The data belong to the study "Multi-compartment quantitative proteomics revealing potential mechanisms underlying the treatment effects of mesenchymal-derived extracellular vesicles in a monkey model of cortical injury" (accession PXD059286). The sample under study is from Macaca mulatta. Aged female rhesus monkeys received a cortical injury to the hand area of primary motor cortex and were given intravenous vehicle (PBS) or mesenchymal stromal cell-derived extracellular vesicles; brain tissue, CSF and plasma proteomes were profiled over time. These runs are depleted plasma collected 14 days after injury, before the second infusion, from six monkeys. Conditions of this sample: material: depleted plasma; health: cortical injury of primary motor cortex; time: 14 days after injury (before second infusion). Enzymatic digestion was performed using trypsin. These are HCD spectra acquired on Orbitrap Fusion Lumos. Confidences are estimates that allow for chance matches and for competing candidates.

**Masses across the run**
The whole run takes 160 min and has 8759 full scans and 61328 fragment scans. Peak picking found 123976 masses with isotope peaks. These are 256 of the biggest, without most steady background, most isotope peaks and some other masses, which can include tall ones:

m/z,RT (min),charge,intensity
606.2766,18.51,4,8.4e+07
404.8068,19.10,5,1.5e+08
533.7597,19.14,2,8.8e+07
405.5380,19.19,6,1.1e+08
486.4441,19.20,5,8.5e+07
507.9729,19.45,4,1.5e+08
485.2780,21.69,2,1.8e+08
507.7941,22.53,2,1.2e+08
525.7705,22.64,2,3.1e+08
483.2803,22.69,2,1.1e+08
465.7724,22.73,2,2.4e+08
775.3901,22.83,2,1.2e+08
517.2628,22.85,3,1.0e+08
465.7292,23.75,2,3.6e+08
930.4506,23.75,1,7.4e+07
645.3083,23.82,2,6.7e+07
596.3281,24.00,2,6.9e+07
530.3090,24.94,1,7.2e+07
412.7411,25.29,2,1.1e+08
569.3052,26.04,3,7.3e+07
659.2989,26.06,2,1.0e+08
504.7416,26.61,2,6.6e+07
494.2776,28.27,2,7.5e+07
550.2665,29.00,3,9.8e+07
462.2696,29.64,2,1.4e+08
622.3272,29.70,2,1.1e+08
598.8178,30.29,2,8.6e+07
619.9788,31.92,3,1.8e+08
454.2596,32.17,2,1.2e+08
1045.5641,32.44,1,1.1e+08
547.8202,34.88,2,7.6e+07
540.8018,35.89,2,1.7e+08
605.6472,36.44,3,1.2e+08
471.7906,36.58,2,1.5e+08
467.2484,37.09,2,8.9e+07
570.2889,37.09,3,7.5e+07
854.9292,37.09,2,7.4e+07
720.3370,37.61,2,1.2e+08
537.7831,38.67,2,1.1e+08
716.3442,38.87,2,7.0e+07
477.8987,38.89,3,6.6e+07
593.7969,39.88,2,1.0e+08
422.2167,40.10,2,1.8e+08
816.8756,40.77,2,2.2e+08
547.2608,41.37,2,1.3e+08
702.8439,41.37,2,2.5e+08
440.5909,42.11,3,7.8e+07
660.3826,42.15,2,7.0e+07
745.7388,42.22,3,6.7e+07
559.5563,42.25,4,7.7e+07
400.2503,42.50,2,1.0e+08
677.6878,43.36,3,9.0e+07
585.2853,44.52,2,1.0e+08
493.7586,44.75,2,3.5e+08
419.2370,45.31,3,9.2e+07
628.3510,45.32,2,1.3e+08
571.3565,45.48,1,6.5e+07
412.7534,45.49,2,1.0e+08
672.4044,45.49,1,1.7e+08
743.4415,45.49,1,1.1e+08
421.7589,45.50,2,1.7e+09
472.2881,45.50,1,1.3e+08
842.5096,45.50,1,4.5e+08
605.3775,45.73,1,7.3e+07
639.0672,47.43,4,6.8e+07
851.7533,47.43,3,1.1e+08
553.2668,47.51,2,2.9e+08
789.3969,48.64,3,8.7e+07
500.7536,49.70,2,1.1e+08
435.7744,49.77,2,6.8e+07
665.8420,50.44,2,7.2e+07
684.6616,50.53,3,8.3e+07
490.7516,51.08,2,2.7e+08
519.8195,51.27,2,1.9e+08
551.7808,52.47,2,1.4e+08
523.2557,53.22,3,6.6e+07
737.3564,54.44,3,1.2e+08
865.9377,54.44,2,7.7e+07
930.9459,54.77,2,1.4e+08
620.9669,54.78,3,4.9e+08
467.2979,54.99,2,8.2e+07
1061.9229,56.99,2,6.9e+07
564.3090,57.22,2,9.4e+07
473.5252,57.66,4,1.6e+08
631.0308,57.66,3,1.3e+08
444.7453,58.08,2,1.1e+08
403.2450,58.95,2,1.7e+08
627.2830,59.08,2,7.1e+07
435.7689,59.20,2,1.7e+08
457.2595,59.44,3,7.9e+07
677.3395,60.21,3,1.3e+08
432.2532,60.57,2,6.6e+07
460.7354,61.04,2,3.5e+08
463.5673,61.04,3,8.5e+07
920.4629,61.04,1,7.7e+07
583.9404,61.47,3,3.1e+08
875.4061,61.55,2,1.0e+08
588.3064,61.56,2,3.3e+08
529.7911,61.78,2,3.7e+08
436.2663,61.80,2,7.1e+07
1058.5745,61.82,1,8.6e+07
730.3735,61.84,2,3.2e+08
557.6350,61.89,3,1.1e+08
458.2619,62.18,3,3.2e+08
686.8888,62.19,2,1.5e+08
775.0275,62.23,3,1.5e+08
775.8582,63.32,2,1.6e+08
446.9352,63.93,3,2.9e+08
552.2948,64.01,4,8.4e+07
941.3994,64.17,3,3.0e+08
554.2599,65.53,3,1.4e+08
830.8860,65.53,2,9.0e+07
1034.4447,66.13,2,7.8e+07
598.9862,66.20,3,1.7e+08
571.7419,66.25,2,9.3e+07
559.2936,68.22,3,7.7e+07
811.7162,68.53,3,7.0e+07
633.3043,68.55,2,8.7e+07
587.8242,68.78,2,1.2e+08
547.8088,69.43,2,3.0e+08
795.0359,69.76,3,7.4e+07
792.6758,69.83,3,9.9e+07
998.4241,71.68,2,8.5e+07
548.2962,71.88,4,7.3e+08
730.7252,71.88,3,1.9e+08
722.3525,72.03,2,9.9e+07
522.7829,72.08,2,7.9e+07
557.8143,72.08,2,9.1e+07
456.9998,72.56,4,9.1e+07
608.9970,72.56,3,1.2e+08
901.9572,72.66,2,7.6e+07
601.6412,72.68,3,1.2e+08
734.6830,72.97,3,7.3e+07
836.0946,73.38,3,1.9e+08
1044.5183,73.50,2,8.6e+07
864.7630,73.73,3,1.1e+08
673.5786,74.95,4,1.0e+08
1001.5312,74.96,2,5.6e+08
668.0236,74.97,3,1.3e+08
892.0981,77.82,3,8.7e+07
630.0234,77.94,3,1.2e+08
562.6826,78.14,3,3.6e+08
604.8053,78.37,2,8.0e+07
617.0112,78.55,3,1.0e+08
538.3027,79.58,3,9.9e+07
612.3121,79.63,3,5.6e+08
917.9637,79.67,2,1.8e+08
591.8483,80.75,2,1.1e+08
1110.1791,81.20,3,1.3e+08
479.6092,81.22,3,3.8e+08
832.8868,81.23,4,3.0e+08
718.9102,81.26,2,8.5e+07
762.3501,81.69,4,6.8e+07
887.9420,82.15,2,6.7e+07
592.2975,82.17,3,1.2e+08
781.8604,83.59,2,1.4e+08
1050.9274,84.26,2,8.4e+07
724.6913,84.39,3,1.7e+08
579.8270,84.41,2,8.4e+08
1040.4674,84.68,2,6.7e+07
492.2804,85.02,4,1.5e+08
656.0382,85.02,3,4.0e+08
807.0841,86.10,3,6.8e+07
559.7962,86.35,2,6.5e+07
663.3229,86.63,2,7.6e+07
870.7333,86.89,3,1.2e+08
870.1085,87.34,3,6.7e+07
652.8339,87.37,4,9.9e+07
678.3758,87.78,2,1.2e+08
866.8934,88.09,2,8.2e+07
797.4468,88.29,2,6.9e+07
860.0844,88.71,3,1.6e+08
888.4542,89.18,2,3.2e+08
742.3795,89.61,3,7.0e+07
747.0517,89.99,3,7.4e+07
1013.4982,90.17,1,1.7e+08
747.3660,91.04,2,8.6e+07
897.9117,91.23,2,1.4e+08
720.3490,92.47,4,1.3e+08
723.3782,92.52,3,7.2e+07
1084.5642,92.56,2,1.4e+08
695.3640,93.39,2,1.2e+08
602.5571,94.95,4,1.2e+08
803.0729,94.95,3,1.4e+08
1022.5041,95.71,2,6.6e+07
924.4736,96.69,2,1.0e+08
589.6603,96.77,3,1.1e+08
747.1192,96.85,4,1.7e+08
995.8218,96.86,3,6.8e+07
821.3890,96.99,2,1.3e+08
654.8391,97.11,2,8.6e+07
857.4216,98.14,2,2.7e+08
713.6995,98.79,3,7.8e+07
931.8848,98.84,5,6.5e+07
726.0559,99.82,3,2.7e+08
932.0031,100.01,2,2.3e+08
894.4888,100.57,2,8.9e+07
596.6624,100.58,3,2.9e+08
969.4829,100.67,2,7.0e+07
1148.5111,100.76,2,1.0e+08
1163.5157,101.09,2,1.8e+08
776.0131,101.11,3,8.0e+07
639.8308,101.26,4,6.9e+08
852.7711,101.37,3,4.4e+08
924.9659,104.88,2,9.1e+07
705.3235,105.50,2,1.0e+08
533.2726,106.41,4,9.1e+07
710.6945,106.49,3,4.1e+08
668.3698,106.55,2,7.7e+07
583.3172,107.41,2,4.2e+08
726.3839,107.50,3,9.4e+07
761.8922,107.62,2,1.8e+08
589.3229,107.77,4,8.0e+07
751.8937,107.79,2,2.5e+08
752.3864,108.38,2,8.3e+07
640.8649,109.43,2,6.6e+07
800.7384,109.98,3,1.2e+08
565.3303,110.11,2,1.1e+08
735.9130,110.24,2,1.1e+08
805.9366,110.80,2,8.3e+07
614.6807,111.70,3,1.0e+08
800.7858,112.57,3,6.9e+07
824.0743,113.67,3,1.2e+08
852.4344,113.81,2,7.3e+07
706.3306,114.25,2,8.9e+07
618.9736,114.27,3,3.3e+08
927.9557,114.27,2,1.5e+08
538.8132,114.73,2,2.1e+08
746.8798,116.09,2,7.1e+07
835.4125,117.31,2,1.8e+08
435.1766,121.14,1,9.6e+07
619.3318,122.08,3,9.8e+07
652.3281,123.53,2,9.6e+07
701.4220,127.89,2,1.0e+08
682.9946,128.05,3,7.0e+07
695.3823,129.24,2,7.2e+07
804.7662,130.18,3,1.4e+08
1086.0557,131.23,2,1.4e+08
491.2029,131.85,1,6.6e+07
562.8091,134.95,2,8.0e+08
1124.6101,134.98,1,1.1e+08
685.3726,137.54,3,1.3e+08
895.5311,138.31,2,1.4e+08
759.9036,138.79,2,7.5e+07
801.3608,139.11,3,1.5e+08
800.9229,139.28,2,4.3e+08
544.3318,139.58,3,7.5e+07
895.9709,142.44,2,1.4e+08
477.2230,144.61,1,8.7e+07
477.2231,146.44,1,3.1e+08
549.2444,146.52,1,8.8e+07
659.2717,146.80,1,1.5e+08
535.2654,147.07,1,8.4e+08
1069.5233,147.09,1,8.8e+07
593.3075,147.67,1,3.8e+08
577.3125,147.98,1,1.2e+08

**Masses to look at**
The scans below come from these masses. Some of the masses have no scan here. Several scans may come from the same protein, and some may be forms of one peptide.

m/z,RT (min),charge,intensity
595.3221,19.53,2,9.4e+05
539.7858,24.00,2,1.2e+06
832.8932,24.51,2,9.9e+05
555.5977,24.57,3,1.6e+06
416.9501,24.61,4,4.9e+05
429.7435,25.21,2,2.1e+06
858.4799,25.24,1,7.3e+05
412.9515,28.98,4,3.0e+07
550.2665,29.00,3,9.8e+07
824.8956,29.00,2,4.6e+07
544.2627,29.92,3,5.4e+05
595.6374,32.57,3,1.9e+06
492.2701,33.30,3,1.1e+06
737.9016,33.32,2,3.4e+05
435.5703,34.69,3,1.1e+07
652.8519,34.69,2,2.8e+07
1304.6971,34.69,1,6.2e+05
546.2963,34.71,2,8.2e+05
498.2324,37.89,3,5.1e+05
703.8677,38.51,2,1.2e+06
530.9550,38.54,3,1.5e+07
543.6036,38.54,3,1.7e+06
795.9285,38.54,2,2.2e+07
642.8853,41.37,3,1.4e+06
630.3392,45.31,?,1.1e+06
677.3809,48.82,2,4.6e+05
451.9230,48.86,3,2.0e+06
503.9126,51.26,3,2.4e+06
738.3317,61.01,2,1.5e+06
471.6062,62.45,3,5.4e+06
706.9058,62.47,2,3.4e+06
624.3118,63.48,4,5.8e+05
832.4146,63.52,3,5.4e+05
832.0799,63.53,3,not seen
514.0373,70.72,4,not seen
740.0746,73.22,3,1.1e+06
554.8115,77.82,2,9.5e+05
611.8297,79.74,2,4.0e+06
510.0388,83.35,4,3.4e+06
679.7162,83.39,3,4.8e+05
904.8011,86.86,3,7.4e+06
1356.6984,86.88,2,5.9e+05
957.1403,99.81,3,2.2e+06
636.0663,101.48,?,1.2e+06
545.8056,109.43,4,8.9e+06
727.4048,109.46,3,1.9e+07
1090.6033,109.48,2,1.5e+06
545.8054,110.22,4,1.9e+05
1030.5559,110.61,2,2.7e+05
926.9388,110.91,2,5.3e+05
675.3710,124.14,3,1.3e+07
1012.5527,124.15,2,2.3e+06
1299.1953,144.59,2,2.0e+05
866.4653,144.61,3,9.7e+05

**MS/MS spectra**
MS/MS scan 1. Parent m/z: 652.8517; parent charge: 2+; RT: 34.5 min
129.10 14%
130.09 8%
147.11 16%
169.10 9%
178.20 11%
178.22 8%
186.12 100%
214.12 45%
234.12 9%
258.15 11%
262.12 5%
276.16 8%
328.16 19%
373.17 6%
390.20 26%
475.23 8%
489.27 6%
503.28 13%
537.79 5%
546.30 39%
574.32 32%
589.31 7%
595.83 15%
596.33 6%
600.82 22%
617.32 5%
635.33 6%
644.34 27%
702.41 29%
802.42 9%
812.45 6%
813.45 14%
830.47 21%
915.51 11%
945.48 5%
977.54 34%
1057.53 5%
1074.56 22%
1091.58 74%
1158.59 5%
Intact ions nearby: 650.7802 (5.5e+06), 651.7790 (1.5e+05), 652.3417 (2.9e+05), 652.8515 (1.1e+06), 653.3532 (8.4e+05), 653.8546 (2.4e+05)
Rank 1: NVNFQKAINEK
Estimated confidence: 99%
Identified fragments:
y1-H2O+	129.10
y1-NH3+	130.09
y1+	147.11
a2+	186.12
b2+	214.12
int(NF-CO)	234.12
y2-H2O+	258.15
int(NF)	262.12
y2+	276.16
b3+	328.16
y3-NH3+	373.17
y3+	390.20
b4+	475.23
y8++	489.27
y4+	503.28
y9-NH3++	537.79
y9++	546.30
y5+	574.32
y10++	595.83
prec-NH3++	644.34
y6+	702.41
b7+	802.42
y7-NH3+	813.45
y7+	830.47
b8+	915.51
y8+	977.54
y9-NH3+	1074.56
y9+	1091.58
b10+	1158.59

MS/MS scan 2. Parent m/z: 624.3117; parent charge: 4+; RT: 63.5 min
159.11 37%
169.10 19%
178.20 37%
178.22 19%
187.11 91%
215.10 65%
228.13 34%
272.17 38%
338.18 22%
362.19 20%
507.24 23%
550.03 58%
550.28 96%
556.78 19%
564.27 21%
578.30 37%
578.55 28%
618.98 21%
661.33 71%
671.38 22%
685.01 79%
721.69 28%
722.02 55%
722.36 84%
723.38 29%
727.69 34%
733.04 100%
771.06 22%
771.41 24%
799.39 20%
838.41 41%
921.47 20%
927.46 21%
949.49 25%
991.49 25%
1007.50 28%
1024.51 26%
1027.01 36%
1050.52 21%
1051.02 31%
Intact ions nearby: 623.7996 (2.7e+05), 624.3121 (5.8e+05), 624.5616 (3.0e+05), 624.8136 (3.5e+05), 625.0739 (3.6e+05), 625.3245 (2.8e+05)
Rank 1: VDVQAGAC[+57.0215]EGKLELSVDGAKEYR
Estimated confidence: 90%
Identified fragments:
a2+	187.11
b2+	215.10
int(VQ)	228.13
y2+	338.18
y6++	362.19
y4-NH3+	578.30
y18+++	661.33
y19+++	685.01
y6+	723.38
y20+++	727.69
y7+	838.41
y16++	927.46
y18++	991.49
y9+	1024.51
y19++	1027.01

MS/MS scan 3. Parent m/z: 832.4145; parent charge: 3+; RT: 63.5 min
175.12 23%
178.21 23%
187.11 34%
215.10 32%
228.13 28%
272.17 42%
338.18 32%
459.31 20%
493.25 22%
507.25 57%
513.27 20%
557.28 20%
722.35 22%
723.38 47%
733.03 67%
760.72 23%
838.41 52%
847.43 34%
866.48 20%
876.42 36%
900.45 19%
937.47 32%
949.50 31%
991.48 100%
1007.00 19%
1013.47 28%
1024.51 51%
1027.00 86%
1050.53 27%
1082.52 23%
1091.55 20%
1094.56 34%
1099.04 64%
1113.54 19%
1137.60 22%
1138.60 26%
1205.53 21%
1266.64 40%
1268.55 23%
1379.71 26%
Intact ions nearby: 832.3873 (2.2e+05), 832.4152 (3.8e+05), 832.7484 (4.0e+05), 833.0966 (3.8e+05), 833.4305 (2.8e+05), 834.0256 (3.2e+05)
Rank 1: VDVQAGAC[+57.0215]EGKLELSVDGAKEYR selected as M+1
Estimated confidence: 99%
Identified fragments:
y1+	175.12
a2+	187.11
b2+	215.10
int(VQ)	228.13
y2+	338.18
b5+	513.27
y6+	723.38
y7+	838.41
y15++	847.43
y8+	937.47
y18++	991.48
y9+	1024.51
y19++	1027.00
y20-NH3++	1082.52
y10+	1137.60
y10+ 13C	1138.60
y11+	1266.64
y12+	1379.71

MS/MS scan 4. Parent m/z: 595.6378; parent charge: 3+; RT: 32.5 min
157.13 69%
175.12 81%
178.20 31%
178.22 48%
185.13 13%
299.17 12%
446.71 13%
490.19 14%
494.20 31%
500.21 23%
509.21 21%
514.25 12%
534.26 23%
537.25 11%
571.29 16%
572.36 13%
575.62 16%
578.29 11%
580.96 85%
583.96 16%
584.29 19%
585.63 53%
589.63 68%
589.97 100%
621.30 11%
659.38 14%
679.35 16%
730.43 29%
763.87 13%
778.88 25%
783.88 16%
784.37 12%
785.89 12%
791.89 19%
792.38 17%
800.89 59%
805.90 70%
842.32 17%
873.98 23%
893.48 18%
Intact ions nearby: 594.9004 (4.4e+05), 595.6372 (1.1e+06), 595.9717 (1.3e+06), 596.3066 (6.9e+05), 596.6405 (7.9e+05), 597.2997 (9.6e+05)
Rank 1: AINEKLGQYASPTAKR with a calcium ion in place of two protons (+37.947 Da); the site is not settled
Estimated confidence: 40%
Other possibilities: anything else (60%)
Identified fragments:
a2+	157.13
y1+	175.12
b2+	185.13
b3+	299.17
b8++	446.71
y14+++	534.26
y5+	572.36
prec-H2O+++	589.63
prec-NH3+++	589.97
y6+	659.38
y7+	730.43
y14-H2O++	791.89
y14-NH3++	792.38
y14++	800.89
b15++	805.90
y8+	893.48

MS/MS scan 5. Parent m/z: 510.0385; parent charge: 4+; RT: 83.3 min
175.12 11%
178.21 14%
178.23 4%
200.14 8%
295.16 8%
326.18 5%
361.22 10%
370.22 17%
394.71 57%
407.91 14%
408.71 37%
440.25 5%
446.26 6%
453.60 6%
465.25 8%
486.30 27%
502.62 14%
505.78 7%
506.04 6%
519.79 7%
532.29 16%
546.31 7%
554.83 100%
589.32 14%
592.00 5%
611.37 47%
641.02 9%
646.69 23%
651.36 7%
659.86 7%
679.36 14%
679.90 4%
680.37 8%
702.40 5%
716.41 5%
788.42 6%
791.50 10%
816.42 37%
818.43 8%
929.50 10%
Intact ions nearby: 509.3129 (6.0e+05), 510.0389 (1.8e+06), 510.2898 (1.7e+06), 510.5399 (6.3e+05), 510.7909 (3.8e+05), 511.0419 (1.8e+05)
Rank 1: VFREFHLHLRLPMSVR
Estimated confidence: 99%
Identified fragments:
y1+	175.12
y5++	295.16
y3+	361.22
y9+++	370.22
y10+++	407.91
b6++	408.71
y11+++	453.60
b7++	465.25
y8++	486.30
y12+++	502.62
prec-NH3++++	505.78
prec-NH3++++ 13C	506.04
b4+	532.29
y9-NH3++	546.31
y9++	554.83
y5+	589.32
y10++	611.37
y15+++	646.69
a5+	651.36
b10-NH3++	659.86
b5+	679.36
y11++	679.90
y6+	702.40
b11-NH3++	716.41
a6+	788.42
b6+	816.42
b7+	929.50

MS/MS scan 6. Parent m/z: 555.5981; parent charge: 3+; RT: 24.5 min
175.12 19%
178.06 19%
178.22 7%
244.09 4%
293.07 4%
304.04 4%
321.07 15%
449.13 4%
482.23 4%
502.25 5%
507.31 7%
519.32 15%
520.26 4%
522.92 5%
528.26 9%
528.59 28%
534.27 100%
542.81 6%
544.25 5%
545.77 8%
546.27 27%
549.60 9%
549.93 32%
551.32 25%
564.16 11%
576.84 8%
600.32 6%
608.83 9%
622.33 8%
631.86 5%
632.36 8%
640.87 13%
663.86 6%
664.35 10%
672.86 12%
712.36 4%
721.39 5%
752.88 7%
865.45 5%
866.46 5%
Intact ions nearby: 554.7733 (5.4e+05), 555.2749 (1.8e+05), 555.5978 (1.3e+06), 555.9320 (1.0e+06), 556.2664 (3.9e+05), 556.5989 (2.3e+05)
Rank 1: C[+57.0215]C[+57.0215]QDGVTRLPM[+15.9949]RR
Estimated confidence: 90%
Identified fragments:
y1+	175.12
a2+	293.07
b2+	321.07
b3+	449.13
y12+++	502.25
y9-CH4SO++	519.32
prec-CH4SO+++	534.27
y9-NH3++	542.81
prec-H2O+++	549.60
prec-NH3+++	549.93
y9++	551.32
b4+	564.16
y10-CH4SO++	576.84
y10-NH3++	600.32
y10++	608.83
y11-CH4SO++	640.87
y11-H2O++	663.86
y11-NH3++	664.35
y11++	672.86
y12++	752.88

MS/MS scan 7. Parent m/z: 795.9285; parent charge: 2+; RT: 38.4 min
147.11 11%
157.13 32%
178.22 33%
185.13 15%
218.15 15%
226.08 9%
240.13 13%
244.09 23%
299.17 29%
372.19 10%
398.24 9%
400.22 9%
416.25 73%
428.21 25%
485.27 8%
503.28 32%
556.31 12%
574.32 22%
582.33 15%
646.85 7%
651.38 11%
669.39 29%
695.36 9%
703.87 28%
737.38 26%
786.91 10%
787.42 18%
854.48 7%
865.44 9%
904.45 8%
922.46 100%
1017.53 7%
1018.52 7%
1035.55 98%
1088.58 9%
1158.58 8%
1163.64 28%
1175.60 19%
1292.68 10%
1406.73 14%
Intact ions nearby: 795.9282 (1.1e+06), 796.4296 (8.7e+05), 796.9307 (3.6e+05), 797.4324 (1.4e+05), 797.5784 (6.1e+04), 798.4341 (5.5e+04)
Rank 1: AINEKLGQYASPTAK
Estimated confidence: 99%
Identified fragments:
y1+	147.11
a2+	157.13
b2+	185.13
y2+	218.15
int(NE-H2O)	226.08
int(NE)	244.09
b3+	299.17
int(NEK)	372.19
y4-H2O+	398.24
a4+	400.22
y4+	416.25
b4+	428.21
y5-H2O+	485.27
y5+	503.28
b5+	556.31
y6+	574.32
y11++	582.33
y12++	646.85
b6-H2O+	651.38
b6+	669.39
y13-NH3++	695.36
y13++	703.87
y7+	737.38
prec-NH3++	787.42
b8+	854.48
y8+	865.44
y9-H2O+	904.45
y9+	922.46
b9+	1017.53
y10-NH3+	1018.52
y10+	1035.55
b10+	1088.58
b11-NH3+	1158.58
y11+	1163.64
b11+	1175.60
y12+	1292.68
y13+	1406.73

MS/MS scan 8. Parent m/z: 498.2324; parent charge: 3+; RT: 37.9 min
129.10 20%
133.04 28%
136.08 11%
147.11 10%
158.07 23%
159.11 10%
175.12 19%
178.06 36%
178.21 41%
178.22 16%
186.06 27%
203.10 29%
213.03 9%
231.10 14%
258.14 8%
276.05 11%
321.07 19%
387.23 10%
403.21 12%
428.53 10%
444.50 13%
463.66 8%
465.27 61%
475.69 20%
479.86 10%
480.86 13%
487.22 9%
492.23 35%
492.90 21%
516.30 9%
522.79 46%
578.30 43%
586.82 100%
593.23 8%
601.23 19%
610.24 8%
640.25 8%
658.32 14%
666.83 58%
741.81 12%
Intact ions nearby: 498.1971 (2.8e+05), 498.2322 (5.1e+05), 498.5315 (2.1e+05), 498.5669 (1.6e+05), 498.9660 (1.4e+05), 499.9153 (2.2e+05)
Against scan 6, this peptide measures about 172.10 Da lighter. Recurring here: that scan's b2+ and y1+. Moved by the same mass, divided by the ion's charge: that scan's y9++ to 465.27 (y8++ here), y10++ to 522.79 (y9++ here), y11++ to 586.82 (y10++ here), y12++ to 666.83 (y11++ here).
Rank 1: C[+57.0215]C[+57.0215]QDGVTRLPMR
Estimated confidence: 99%
Identified fragments:
a1+	133.04
y1+	175.12
int(GVT)	258.14
b2+	321.07
y6++	387.23
y3+	403.21
y8++	465.27
prec-H2O+++	492.23
y4+	516.30
y9++	522.79
y10-NH3++	578.30
y10++	586.82
y11-NH3++	658.32
y11++	666.83

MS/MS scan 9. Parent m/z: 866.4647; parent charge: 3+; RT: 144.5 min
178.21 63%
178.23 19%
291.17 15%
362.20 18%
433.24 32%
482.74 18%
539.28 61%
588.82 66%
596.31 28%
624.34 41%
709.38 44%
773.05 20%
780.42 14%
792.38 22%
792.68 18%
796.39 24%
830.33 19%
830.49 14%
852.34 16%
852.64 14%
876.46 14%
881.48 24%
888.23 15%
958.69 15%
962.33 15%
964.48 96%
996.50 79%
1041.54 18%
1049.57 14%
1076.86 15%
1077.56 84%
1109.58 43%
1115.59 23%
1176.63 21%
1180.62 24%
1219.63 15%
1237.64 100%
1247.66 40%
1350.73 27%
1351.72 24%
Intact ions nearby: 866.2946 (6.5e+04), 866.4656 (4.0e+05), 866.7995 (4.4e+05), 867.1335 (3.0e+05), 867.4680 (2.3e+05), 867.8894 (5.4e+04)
Rank 1: LHLETDSPALVALGALDTALYAAGSK
Estimated confidence: 99%
Identified fragments:
y3+	291.17
y4+	362.20
y5+	433.24
b9++	482.74
b10++	539.28
b11++	588.82
y6+	596.31
b12++	624.34
y7+	709.38
y8+	780.42
b7+	796.39
y9+	881.48
b9+	964.48
y10+	996.50
a10+	1049.57
b10+	1077.56
y11+	1109.58
b11+	1176.63
y12+	1180.62
y13-H2O+	1219.63
y13+	1237.64
b12+	1247.66
y14+	1350.73

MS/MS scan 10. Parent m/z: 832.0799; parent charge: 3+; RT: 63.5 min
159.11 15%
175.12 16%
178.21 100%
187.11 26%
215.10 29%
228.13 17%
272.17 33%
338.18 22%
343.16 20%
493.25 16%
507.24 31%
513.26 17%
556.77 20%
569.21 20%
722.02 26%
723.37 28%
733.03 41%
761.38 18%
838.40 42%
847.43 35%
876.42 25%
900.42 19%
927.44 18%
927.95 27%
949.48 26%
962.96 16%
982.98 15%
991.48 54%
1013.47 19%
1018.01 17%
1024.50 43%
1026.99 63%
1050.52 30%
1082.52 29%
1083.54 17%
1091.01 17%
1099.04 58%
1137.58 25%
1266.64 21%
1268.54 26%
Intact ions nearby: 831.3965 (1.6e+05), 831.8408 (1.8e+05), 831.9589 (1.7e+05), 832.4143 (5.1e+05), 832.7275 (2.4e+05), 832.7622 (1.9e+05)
Same neutral mass as scan 2, at another charge and at about the same time. Shared peaks include scan 2's b2+, y2+, y6+, y7+, y9+, y16++, y18++ and y19++.
Rank 1: VDVQAGAC[+57.0215]EGKLELSVDGAKEYR
Estimated confidence: 99%
Identified fragments:
y1+	175.12
a2+	187.11
b2+	215.10
int(VQ)	228.13
y2+	338.18
int(DVQ)	343.16
b5+	513.26
y6+	723.37
y7+	838.40
y15++	847.43
y16++	927.44
y16++ 13C	927.95
y17++	962.96
y18-NH3++	982.98
y18++	991.48
y19-H2O++	1018.01
y9+	1024.50
y19++	1026.99
y20-NH3++	1082.52
y20++	1091.01
y10+	1137.58
y11+	1266.64

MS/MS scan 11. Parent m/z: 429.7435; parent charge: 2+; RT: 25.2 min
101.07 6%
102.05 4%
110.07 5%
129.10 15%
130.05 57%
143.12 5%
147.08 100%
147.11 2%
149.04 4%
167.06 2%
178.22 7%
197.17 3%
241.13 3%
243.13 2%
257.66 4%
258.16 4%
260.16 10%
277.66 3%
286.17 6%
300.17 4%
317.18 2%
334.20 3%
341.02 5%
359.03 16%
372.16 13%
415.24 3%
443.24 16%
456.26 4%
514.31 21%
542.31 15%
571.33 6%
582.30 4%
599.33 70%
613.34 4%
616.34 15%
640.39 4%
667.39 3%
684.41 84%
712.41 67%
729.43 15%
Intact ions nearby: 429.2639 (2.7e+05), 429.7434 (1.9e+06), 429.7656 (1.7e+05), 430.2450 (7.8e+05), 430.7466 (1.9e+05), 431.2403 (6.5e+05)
Rank 1: TRGQVGLQ
Estimated confidence: 98%
Identified fragments:
immonium Q	101.07
y1-NH3+	130.05
y1+	147.08
b2-NH3+	241.13
y2-NH3+	243.13
b2+	258.16
y2+	260.16
b6++	300.17
y3+	317.18
a4+	415.24
b4+	443.24
a5+	514.31
b5+	542.31
a6+	571.33
b6-NH3+	582.30
b6+	599.33
a7+	684.41
b7+	712.41

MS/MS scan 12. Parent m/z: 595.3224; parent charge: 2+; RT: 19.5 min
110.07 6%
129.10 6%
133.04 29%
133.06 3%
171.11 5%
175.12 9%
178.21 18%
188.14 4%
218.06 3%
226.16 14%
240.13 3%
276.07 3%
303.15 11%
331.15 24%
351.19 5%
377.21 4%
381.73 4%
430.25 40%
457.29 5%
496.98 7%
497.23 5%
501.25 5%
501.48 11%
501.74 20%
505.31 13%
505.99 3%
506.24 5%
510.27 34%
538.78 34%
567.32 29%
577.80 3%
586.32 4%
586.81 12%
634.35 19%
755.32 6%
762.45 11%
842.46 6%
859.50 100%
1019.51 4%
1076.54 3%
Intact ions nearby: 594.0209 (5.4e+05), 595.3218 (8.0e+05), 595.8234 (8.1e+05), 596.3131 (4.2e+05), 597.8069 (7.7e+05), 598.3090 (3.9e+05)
Rank 1: LGC[+57.0215]PKEKTTR
Estimated confidence: 99%
Identified fragments:
immonium C(cam)	133.04
b2+	171.11
y1+	175.12
int(GC[+57.0215])	218.06
int(PK)	226.16
a3+	303.15
b3+	331.15
y3+	377.21
y6++	381.73
y7++	430.25
y4+	505.31
y8++	510.27
y9++	538.78
prec-H2O++	586.32
prec-NH3++	586.81
y5+	634.35
y6+	762.45
y7+	859.50

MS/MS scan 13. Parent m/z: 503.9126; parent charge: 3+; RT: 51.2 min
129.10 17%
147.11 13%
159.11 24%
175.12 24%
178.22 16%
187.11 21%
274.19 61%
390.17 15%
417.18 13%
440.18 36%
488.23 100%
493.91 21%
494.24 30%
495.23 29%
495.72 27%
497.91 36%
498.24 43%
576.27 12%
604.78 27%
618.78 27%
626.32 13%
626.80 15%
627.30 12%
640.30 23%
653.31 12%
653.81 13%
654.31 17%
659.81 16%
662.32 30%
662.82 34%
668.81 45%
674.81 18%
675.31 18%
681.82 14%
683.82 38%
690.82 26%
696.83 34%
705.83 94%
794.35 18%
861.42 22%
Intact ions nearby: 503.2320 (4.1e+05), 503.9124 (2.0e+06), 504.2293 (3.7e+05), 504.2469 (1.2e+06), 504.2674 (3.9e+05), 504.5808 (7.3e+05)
Rank 1: VSATVSSPGSVPEVR plus a calcium ion in place of two protons (+37.947 Da), site not determined
Estimated confidence: 30%
Other possibilities: anything else (70%)
Identified fragments:
a2+	159.11
y1+	175.12
b2+	187.11
y2+	274.19
prec-H2O+++	497.91
prec-H2O+++ 13C	498.24
y11++	576.27
y13-H2O++	653.31
y13-NH3++	653.81
y13-NH3++ 13C	654.31
y13++	662.32
y13++ 13C	662.82
y14-H2O++	696.83
y14++	705.83

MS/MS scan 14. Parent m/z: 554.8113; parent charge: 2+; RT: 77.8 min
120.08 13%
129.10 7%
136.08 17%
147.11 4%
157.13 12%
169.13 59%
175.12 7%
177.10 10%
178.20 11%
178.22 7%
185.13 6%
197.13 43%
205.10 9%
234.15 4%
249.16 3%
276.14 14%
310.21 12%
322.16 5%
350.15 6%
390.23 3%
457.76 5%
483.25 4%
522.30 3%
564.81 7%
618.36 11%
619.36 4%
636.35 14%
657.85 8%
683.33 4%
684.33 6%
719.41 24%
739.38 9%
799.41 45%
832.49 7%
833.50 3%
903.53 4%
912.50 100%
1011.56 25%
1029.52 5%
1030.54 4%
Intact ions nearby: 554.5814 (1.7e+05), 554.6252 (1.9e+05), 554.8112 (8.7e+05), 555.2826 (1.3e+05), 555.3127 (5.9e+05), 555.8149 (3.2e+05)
Rank 1: PVLYNYLAR
Estimated confidence: 99%
Identified fragments:
immonium Y	136.08
int(LA-CO)	157.13
a2+	169.13
y1+	175.12
int(LA)	185.13
b2+	197.13
b3+	310.21
y4+	522.30
y5+	636.35
y6+	799.41
y7+	912.50
y8+	1011.56

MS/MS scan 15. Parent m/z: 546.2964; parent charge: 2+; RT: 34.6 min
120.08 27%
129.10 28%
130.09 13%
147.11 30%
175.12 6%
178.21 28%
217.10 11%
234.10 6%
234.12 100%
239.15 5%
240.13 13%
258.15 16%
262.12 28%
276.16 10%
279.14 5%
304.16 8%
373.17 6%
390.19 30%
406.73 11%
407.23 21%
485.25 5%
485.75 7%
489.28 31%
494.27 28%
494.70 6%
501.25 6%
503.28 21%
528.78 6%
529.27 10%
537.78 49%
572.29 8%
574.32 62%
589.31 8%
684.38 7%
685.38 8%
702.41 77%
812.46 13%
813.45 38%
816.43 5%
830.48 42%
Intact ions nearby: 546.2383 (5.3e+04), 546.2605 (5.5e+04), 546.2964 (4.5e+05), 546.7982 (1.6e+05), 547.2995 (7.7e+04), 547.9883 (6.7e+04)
Against scan 1, this peptide measures about 213.11 Da lighter. The two peak together, so the shorter may have broken off the longer in the ion source. Shared peaks include scan 1's y1+, y2+, y3+, y4+, y5+, y6+, y7+ and y8++. Moved by the same mass: that scan's b4+ to 262.12 (b2+ here), b7+ to 589.31 (b5+ here).
Rank 1: NFQKAINEK
Estimated confidence: 99%
Identified fragments:
immonium F	120.08
y1-H2O+	129.10
y1-NH3+	130.09
y1+	147.11
a2+	234.12
y2-H2O+	258.15
b2+	262.12
y2+	276.16
y5-NH3++	279.14
y3-NH3+	373.17
y3+	390.19
y7-H2O++	406.73
y7-NH3++	407.23
y8++	489.28
b4-NH3+	501.25
y4+	503.28
prec-NH3++	537.78
b5-NH3+	572.29
y5+	574.32
b5+	589.31
b6-H2O+	684.38
b6-NH3+	685.38
y6+	702.41
y7-H2O+	812.46
y7-NH3+	813.45
b7+	816.43
y7+	830.48

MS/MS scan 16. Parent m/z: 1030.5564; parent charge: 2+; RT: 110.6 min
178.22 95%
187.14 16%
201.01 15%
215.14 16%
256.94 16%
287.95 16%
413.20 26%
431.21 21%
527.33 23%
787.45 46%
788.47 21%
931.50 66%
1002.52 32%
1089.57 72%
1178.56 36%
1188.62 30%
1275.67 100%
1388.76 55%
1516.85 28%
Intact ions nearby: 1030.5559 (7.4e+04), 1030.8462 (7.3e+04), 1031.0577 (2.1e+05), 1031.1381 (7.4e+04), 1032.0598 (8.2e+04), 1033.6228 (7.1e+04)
Rank 1: TISELQLSVSAGSPYPAIAR
Estimated confidence: 99%
Identified fragments:
a2+	187.14
b2+	215.14
b4-H2O+	413.20
b4+	431.21
y5+	527.33
y7+	787.45
y9+	931.50
y10+	1002.52
y11+	1089.57
y12+	1188.62
y13+	1275.67
y14+	1388.76

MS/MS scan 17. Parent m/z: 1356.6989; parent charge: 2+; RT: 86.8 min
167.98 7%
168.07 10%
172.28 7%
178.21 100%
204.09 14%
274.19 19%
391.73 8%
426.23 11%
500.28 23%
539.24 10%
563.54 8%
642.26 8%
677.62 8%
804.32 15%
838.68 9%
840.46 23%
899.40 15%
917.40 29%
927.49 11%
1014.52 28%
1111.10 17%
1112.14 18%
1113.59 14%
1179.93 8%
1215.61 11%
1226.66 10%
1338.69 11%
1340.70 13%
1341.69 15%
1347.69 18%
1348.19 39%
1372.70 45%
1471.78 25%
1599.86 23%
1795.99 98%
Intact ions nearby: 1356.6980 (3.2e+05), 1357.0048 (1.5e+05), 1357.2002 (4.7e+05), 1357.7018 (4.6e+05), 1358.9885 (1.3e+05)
Rank 1: EMSGSPASGIPVKVSATVSSPGSVPEVR
Estimated confidence: 90%
Identified fragments:
y2+	274.19
int(PASGI)	426.23
y4+	500.28
b7-H2O+	642.26
b9+	804.32
y8+	840.46
b10-H2O+	899.40
b10+	917.40
y9+	927.49
y10+	1014.52
y23++	1111.10
y11+	1113.59
y26++	1226.66
b14+	1340.70
b14+ 13C	1341.69
prec-H2O++	1347.69
prec-NH3++	1348.19
y14+	1372.70
y15+	1471.78
y16+	1599.86
y18+	1795.99

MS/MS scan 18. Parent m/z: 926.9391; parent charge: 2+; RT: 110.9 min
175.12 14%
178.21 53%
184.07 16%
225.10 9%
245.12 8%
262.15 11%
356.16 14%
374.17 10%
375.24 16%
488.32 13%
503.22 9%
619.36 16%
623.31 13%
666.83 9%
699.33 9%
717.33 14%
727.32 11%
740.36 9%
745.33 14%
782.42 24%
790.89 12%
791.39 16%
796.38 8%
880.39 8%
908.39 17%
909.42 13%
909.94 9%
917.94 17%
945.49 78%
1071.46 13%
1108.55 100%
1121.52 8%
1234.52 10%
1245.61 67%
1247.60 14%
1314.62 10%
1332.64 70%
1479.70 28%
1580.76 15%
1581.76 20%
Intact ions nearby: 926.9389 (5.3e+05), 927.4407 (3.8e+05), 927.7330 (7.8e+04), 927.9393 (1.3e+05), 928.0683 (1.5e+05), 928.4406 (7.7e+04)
Rank 1: GSGATFSHYYYMILSR
Estimated confidence: 99%
Identified fragments:
y1+	175.12
b3-H2O+	184.07
int(SH)	225.10
y2-NH3+	245.12
y2+	262.15
b5-H2O+	356.16
b5+	374.17
y3+	375.24
y4+	488.32
b6-H2O+	503.22
y5+	619.36
y9++	623.31
y10++	666.83
a8+	717.33
b8-H2O+	727.32
y11++	740.36
b8+	745.33
y6+	782.42
y12++	790.89
y12++ 13C	791.39
b14++	796.38
b9+	908.39
prec-H2O++	917.94
y7+	945.49
b10+	1071.46
y8+	1108.55
b11+	1234.52
y9+	1245.61
y10-H2O+	1314.62
y10+	1332.64
y11+	1479.70
y12+	1580.76
y12+ 13C	1581.76

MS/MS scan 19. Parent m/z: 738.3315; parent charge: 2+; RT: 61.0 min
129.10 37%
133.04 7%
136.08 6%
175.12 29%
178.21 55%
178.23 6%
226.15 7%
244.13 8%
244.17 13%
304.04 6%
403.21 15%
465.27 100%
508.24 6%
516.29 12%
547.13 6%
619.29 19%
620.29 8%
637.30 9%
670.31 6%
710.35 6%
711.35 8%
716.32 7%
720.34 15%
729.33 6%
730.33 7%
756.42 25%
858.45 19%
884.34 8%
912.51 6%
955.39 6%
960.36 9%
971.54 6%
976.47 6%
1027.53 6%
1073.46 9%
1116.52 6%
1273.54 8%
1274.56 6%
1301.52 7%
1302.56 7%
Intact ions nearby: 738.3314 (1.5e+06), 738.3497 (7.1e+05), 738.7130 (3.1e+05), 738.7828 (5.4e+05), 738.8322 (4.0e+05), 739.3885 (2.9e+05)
Rank 1: C[+39.9949]C[+57.0215]QDGVTRLPMR
Estimated confidence: 40%
Other possibilities: anything else (60%)
Identified fragments:
immonium C(cam)	133.04
y1+	175.12
b2+	304.04
y3+	403.21
y8++	465.27
y4+	516.29
b4+	547.13
prec-H2O++	729.33
y6-NH3+	756.42
y8-NH3+	912.51
b8+	960.36
y9-NH3+	1027.53
b9+	1073.46

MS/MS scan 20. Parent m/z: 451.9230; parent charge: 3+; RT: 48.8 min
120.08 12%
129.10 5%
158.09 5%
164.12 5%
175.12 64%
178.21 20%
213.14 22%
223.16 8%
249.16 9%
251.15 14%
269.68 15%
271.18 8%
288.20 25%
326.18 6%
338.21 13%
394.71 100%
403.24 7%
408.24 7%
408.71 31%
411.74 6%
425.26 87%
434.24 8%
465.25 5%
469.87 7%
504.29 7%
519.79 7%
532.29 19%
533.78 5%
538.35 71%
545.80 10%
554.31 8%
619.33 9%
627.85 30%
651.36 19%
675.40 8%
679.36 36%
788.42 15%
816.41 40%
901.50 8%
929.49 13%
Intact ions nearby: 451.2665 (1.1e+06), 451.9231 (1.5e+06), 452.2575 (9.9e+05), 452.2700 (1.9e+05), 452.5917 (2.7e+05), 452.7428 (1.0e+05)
Relative to scan 5, this peptide measures about 683.38 Da lighter. Shared peaks include scan 5's b4+, b5+, b6+, b6++, b7+, b7++ and y1+. Shifted by that mass, divided by the ion's charge: that scan's y9++ to 213.14 (y3++ here), y10++ to 269.68 (y4++ here), y11++ to 338.21 (y5++ here).
Rank 1: VFREFHLHLR
Estimated confidence: 99%
Identified fragments:
immonium F	120.08
y1-NH3+	158.09
y1+	175.12
y3++	213.14
int(HL-CO)	223.16
int(HL)	251.15
y4++	269.68
y2-NH3+	271.18
y2+	288.20
y5++	338.21
b3+	403.24
y3-NH3+	408.24
b6++	408.71
y6++	411.74
y3+	425.26
b7++	465.25
a4+	504.29
b4+	532.29
b8++	533.78
y4+	538.35
y8-NH3++	545.80
y8++	554.31
y9-NH3++	619.33
y9++	627.85
a5+	651.36
y5+	675.40
b5+	679.36
a6+	788.42
b6+	816.41
a7+	901.50
b7+	929.49

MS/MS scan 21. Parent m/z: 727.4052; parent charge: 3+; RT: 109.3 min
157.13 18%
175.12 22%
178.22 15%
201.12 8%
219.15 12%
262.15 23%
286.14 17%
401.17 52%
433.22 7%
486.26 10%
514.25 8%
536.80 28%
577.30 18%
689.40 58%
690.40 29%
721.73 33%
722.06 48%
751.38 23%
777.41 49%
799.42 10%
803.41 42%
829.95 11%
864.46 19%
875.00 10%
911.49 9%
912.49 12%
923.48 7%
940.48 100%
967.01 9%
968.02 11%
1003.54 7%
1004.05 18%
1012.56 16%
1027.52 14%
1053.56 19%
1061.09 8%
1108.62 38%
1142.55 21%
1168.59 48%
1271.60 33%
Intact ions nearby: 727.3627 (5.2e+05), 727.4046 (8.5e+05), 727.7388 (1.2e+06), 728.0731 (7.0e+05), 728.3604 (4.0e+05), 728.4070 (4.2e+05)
Against scan 14, this peptide measures about 1071.59 Da heavier. Shared peaks include scan 14's y1+, y6+ and y7+.
Rank 1: RFEQLELRPVLYNYLAR
Estimated confidence: 99%
Identified fragments:
y1+	175.12
b3+	433.22
b8++	536.80
y11++	689.40
prec-NH3+++	721.73
prec-NH3+++ 13C	722.06
y6+	799.42
b6+	803.41
b13++	829.95
b14++	911.49
y7+	912.49
b15++	968.02
b16++	1003.54
y16-NH3++	1004.05
y16++	1012.56
y9+	1108.62

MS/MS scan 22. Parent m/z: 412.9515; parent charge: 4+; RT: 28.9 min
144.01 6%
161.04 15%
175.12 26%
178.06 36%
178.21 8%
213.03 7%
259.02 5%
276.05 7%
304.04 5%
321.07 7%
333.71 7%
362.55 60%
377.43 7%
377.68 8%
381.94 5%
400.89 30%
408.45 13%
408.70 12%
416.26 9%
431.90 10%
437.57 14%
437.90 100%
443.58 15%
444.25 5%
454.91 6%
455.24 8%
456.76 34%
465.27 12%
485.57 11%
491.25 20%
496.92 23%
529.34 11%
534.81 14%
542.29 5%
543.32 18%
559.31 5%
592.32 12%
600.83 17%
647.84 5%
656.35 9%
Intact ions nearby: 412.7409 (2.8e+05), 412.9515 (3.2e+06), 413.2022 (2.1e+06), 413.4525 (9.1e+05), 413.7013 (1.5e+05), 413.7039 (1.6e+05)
Compared with scan 6, the neutral mass is about 16.00 Da lighter. Shared peaks include that scan's b2+ and y1+. Shifted by that mass, divided by the ion's charge: scan 6's y9++ to 543.32, y10++ to 600.83, y12+++ to 496.92.
Rank 1: C[+57.0215]C[+57.0215]QDGVTRLPMRR
Estimated confidence: 99%
Identified fragments:
y1+	175.12
b2+	321.07
y9+++	362.55
y10+++	400.89
prec-H2O++++	408.45
prec-H2O++++ 13C	408.70
y11+++	443.58
y3-H2O+	444.25
y7-NH3++	456.76
y7++	465.27
y12+++	496.92
y9-NH3++	534.81
y4-NH3+	542.29
y9++	543.32
y4+	559.31
y10-NH3++	592.32
y10++	600.83
y11-NH3++	656.35

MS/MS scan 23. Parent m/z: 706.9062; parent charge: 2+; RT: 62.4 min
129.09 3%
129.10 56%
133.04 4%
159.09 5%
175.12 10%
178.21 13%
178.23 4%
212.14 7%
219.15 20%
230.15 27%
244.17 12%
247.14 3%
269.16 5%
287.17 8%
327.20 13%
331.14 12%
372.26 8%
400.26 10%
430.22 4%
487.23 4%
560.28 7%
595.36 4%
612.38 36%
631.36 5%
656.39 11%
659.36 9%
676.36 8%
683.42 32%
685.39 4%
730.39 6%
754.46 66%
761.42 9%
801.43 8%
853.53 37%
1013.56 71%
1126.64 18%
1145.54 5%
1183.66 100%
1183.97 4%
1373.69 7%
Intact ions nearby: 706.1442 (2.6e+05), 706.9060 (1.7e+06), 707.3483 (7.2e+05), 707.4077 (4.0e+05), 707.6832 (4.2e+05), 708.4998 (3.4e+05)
Rank 1: TKGLC[+57.0215]VAAPVQLR
Estimated confidence: 99%
Identified fragments:
immonium C(cam)	133.04
y1+	175.12
b2-H2O+	212.14
b2+	230.15
b3-H2O+	269.16
b3+	287.17
int(GLC[+57.0215])	331.14
a4+	372.26
b4+	400.26
b5+	560.28
y5-NH3+	595.36
y5+	612.38
a6+	631.36
y12++	656.39
b6+	659.36
y6+	683.42
b7+	730.39
y7+	754.46
b8+	801.43
y8+	853.53
y9+	1013.56
y10+	1126.64
y11+	1183.66

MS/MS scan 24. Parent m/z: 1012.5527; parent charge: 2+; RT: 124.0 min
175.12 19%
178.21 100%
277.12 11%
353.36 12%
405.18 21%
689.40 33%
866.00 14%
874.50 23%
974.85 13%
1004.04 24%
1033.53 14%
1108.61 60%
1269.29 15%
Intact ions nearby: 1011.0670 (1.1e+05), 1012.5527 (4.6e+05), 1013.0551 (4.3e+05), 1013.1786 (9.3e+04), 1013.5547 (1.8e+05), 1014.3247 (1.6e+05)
Relative to scan 21, this peptide measures about 156.10 Da lighter. Shared peaks include scan 21's y1+, y9+ and y11++. Shifted by that mass: scan 21's b3+ to 277.12 (b2+ here).
Rank 1: FEQLELRPVLYNYLAR
Estimated confidence: 90%
Identified fragments:
y1+	175.12
b2+	277.12
b3+	405.18
y11++	689.40
y14++	874.50
prec-NH3++	1004.04
y9+	1108.61

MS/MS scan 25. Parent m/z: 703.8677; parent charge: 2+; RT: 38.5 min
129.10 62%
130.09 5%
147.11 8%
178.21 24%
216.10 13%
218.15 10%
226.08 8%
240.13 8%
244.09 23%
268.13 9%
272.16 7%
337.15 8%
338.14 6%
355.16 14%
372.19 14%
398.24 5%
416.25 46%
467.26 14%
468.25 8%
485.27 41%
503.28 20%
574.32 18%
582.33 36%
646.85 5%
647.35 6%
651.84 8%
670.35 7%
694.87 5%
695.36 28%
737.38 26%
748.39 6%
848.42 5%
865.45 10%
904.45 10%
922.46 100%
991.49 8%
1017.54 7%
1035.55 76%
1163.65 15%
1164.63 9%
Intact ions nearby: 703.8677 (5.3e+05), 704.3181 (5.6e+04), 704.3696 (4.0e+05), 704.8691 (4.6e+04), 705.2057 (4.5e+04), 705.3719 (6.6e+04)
Compared with scan 7, the neutral mass is about 184.12 Da lighter. The two peak together, so the shorter may have broken off the longer in the ion source. Recurring here: scan 7's y6+, y7+, y8+, y9+, y10+, y11+, y11++ and y12++. Moved by the same mass: that scan's b4+ to 244.09 (b2+ here), b5+ to 372.19 (b3+ here), b6+ to 485.27 (b4+ here), b8+ to 670.35 (b6+ here), b10+ to 904.45 (b8+ here).
Rank 1: NEKLGQYASPTAK
Estimated confidence: 99%
Identified fragments:
y1-H2O+	129.10
y1-NH3+	130.09
y1+	147.11
a2+	216.10
y2+	218.15
b2-H2O+	226.08
b2+	244.09
b3-NH3+	355.16
b3+	372.19
y4-H2O+	398.24
y4+	416.25
b4-H2O+	467.26
b4+	485.27
y5+	503.28
y6+	574.32
y11++	582.33
y12++	646.85
y12++ 13C	647.35
b6+	670.35
prec-H2O++	694.87
prec-NH3++	695.36
y7+	737.38
y8-NH3+	848.42
y8+	865.45
b8+	904.45
y9+	922.46
b9+	991.49
y10-H2O+	1017.54
y10+	1035.55
y11+	1163.65

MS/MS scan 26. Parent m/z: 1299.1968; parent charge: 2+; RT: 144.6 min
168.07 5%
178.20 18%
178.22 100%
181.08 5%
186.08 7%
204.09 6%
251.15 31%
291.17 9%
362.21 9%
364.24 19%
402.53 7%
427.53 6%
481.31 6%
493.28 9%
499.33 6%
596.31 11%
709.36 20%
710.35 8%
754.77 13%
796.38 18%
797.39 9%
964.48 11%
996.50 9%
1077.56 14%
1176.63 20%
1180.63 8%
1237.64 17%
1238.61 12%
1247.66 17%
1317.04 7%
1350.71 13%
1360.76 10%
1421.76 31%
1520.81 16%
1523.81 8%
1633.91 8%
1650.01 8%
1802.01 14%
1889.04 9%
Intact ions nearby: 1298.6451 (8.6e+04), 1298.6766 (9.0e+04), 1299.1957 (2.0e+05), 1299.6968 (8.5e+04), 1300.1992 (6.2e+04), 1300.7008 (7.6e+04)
The same neutral mass as scan 9, at another charge and at about the same time. Recurring here: scan 9's b12+, y3+, y4+, y6+, y10+, y12+, y13+ and y14+.
Rank 1: LHLETDSPALVALGALDTALYAAGSK
Estimated confidence: 99%
Identified fragments:
b2+	251.15
y3+	291.17
y4+	362.21
b3+	364.24
b4+	493.28
y6+	596.31
b6+	709.36
b7+	796.38
b9+	964.48
y10+	996.50
b10+	1077.56
b11+	1176.63
y12+	1180.63
y13+	1237.64
b12+	1247.66
y14+	1350.71
b13+	1360.76
y15+	1421.76
y16+	1520.81
y17+	1633.91
y19+	1802.01
y20+	1889.04

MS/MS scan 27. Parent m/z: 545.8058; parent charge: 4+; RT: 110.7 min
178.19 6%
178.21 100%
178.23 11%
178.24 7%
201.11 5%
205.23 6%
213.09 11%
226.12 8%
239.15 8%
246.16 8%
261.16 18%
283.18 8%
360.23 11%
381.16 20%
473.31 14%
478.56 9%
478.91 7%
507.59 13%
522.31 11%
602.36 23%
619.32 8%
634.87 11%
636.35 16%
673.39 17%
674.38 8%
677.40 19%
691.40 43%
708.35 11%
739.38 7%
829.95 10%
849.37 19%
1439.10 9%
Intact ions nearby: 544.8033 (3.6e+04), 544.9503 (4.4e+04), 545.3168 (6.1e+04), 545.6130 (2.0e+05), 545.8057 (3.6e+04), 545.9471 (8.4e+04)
Rank 1: RFEQLELRPVLYNYLAR
Estimated confidence: 90%
Identified fragments:
y2+	246.16
y4+	522.31
y5-NH3+	619.32
b10++	634.87
y5+	636.35
b11++	691.40
b13++	829.95

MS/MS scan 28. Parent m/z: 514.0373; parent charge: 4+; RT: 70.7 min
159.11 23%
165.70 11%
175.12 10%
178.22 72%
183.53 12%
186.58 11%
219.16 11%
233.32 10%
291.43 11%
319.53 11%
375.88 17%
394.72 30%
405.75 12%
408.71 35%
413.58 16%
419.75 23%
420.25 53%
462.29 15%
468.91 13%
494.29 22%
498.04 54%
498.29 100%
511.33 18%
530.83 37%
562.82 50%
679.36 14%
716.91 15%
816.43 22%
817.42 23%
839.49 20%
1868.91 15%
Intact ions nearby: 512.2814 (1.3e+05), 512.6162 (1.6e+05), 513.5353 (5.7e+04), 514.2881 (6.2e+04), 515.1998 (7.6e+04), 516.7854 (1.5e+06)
Compared with scan 5, this peptide measures about 16.00 Da heavier. Recurring here: that scan's b5+, b6+, b6++ and y1+. Shifted by that mass, divided by the ion's charge: that scan's y8++ to 494.29, y9++ to 562.82.
Rank 1: VFREFHLHLRLPM[+15.9949]SVR
Estimated confidence: 90%
Identified fragments:
y1+	175.12
b6++	408.71
y8-CH4SO++	462.29
y8++	494.29
prec-CH4SO++++	498.04
prec-CH4SO++++ 13C	498.29
y9-CH4SO++	530.83
y9++	562.82
b5+	679.36
b6+	816.43

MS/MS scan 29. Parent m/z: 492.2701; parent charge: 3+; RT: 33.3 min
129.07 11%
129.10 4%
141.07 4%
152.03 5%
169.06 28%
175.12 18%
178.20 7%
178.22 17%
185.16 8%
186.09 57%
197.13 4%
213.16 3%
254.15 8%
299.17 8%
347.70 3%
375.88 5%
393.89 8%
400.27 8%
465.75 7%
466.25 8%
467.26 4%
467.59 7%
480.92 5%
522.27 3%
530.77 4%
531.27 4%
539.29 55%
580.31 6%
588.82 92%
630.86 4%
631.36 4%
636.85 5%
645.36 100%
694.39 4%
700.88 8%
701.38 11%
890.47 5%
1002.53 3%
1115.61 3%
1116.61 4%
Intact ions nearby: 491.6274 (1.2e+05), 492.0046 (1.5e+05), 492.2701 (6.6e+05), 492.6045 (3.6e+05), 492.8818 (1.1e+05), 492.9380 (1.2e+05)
Rank 1: GQIVFMNREPKR
Estimated confidence: 99%
Identified fragments:
b2-NH3+	169.06
y1+	175.12
int(IV-CO)	185.16
b2+	186.09
int(IV)	213.16
b3+	299.17
y3+	400.27
y7++	465.75
y8-NH3++	530.77
y8-NH3++ 13C	531.27
y8++	539.29
y9-NH3++	580.31
y9++	588.82
y10-NH3++	636.85
y10++	645.36
y11-NH3++	700.88
y11-NH3++ 13C	701.38

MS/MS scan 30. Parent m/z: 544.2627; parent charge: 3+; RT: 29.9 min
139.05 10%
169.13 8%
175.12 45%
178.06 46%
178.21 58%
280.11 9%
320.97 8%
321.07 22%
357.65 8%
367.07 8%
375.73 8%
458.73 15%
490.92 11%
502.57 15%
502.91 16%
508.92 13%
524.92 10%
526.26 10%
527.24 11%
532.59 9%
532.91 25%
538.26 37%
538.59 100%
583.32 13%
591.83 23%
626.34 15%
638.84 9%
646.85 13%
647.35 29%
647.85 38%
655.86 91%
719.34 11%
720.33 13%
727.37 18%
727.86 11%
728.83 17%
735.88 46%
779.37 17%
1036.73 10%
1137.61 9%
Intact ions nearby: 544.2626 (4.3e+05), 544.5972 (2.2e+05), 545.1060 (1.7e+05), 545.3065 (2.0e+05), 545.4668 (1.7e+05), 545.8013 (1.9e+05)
Rank 1: C[+57.0215]C[+57.0215]QD[-18.0106]GVTRLPMRR
Estimated confidence: 20%
Other possibilities: C[+57.0215]C[+57.0215]QDGVT[-18.0106]RLPMRR (20%); anything else (60%)
Identified fragments for the first candidate:
y1+	175.12
b2+	321.07
y12+++	490.92
prec-H2O+++	538.26
prec-NH3+++	538.59
y10-NH3++	583.32
y10++	591.83
y11-H2O++	646.85
y11-NH3++	647.35
y11-NH3++ 13C	647.85
y11++	655.86
b12++	728.83
y12++	735.88

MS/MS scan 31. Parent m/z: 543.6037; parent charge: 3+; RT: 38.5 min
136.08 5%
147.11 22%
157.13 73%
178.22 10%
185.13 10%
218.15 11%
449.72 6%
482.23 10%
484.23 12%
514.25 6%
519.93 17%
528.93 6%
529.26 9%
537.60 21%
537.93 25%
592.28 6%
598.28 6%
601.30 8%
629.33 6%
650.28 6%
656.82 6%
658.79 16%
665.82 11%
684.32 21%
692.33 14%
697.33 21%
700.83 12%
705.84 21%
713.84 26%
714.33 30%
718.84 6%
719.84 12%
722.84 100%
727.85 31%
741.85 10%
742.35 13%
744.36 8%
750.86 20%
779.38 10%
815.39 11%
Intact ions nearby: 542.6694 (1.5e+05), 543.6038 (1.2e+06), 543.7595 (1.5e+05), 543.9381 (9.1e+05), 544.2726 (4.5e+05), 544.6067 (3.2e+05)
Rank 1: AINEKLGQYASPTAK with a calcium ion in place of two protons (+37.947 Da) (unlocalised)
Estimated confidence: 35%
Other possibilities: anything else (65%)
Identified fragments:
immonium Y	136.08
y1+	147.11
a2+	157.13
b2+	185.13
y2+	218.15
y13+++	482.23
y14+++	519.93
prec-H2O+++	537.60
prec-NH3+++	537.93
b11-H2O++	598.28
y12-H2O++	656.82
y12++	665.82
b13-H2O++	697.33
y13-H2O++	713.84
y13-NH3++	714.33
y13++	722.84
b14++	741.85
b14++ 13C	742.35
y14++	779.38

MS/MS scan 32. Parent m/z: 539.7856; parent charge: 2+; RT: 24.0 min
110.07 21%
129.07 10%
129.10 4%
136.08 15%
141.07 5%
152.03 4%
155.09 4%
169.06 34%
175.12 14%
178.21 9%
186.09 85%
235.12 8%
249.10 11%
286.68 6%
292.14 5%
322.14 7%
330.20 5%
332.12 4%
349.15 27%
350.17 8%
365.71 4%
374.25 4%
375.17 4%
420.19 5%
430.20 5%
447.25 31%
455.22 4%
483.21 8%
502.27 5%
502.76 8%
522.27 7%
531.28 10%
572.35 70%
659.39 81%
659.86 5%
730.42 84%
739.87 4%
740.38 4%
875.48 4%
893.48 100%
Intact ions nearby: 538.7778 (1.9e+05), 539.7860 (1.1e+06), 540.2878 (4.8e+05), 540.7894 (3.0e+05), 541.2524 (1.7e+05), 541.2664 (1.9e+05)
Rank 1: GQYASPTAKR
Estimated confidence: 99%
Identified fragments:
immonium Y	136.08
b2-NH3+	169.06
y1+	175.12
b2+	186.09
y5++	286.68
int(YAS)	322.14
y6++	330.20
b3-NH3+	332.12
b3+	349.15
y7++	365.71
y3+	374.25
b4+	420.19
y8++	447.25
y9-H2O++	502.27
y9-NH3++	502.76
prec-NH3++	531.28
y5+	572.35
y6+	659.39
y7+	730.42
y8-H2O+	875.48
y8+	893.48

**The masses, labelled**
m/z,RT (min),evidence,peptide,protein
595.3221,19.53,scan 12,LGC[+57.0215]PKEKTTR,C4B
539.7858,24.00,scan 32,GQYASPTAKR,C4B
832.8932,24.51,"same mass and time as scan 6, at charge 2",C[+57.0215]C[+57.0215]QDGVTRLPM[+15.9949]RR,C4B
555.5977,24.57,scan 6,C[+57.0215]C[+57.0215]QDGVTRLPM[+15.9949]RR,C4B
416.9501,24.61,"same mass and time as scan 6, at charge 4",C[+57.0215]C[+57.0215]QDGVTRLPM[+15.9949]RR,C4B
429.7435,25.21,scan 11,TRGQVGLQ,C4B
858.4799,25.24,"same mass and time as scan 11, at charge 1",TRGQVGLQ,C4B
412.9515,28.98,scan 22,C[+57.0215]C[+57.0215]QDGVTRLPMRR,C4B
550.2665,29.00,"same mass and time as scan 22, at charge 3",C[+57.0215]C[+57.0215]QDGVTRLPMRR,C4B
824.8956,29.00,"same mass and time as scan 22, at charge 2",C[+57.0215]C[+57.0215]QDGVTRLPMRR,C4B
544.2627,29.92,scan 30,C[+57.0215]C[+57.0215]QD[-18.0106]GVTRLPMRR (only a guess),"C4B, if the peptide is right"
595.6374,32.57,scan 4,AINEKLGQYASPTAKR with a calcium ion in place of two protons (+37.947 Da); the site is not settled (only a guess),"C4B, if the peptide is right"
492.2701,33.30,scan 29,GQIVFMNREPKR,C4B
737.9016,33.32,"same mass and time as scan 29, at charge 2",GQIVFMNREPKR,C4B
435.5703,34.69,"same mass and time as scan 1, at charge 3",NVNFQKAINEK,C4B
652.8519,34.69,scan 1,NVNFQKAINEK,C4B
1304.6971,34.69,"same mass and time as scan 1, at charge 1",NVNFQKAINEK,C4B
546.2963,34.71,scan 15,NFQKAINEK,C4B
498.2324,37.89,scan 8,C[+57.0215]C[+57.0215]QDGVTRLPMR,C4B
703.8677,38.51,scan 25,NEKLGQYASPTAK,C4B
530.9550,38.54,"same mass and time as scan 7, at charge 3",AINEKLGQYASPTAK,C4B
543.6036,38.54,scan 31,"AINEKLGQYASPTAK plus a calcium ion in place of two protons (+37.947 Da), site not determined (only a guess)","C4B, if the peptide is right"
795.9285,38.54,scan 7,AINEKLGQYASPTAK,C4B
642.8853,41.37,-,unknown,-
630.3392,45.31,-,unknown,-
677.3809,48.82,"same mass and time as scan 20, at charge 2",VFREFHLHLR,C4B
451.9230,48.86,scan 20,VFREFHLHLR,C4B
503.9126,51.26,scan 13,"VSATVSSPGSVPEVR plus a calcium ion in place of two protons (+37.947 Da), site not determined (only a guess)","C4B, if the peptide is right"
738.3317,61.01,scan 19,C[+39.9949]C[+57.0215]QDGVTRLPMR (only a guess),"C4B, if the peptide is right"
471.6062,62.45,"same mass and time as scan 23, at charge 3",TKGLC[+57.0215]VAAPVQLR,C4B
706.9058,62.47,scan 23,TKGLC[+57.0215]VAAPVQLR,C4B
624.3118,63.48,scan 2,VDVQAGAC[+57.0215]EGKLELSVDGAKEYR,C4B
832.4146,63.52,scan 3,VDVQAGAC[+57.0215]EGKLELSVDGAKEYR selected as M+1,C4B
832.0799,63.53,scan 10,VDVQAGAC[+57.0215]EGKLELSVDGAKEYR,C4B
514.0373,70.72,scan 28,VFREFHLHLRLPM[+15.9949]SVR,C4B
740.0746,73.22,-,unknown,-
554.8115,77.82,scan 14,PVLYNYLAR,C4B
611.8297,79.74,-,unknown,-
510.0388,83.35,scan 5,VFREFHLHLRLPMSVR,C4B
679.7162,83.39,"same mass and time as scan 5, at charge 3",VFREFHLHLRLPMSVR,C4B
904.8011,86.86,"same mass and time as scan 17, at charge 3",EMSGSPASGIPVKVSATVSSPGSVPEVR,C4B
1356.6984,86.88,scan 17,EMSGSPASGIPVKVSATVSSPGSVPEVR,C4B
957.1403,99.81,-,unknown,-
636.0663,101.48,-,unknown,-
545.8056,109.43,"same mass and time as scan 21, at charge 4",RFEQLELRPVLYNYLAR,C4B
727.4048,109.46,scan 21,RFEQLELRPVLYNYLAR,C4B
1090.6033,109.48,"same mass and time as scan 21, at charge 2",RFEQLELRPVLYNYLAR,C4B
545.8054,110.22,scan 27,RFEQLELRPVLYNYLAR,C4B
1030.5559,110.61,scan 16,TISELQLSVSAGSPYPAIAR,C4B
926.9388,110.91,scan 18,GSGATFSHYYYMILSR,C4B
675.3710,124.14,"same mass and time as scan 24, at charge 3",FEQLELRPVLYNYLAR,C4B
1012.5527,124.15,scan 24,FEQLELRPVLYNYLAR,C4B
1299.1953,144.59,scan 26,LHLETDSPALVALGALDTALYAAGSK,C4B
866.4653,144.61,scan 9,LHLETDSPALVALGALDTALYAAGSK,C4B

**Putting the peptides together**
- Scans 1, 2, 3, 5, 6, 7, 8, 9, 10, 11, 12, 14, 15, 16, 17, 18, 20, 21, 22, 23, 24, 25, 26, 27, 28, 29 and 32: 21 peptides of Complement C4-B preproprotein (C4B, H9YW54). These scans cover residues 392-419, 440-459, 497-524, 560-582, 589-614, 667-676, 680-714, 748-755 and 816-861 of its 1744 residues. Scans 4, 13, 19, 30 and 31 may belong here too.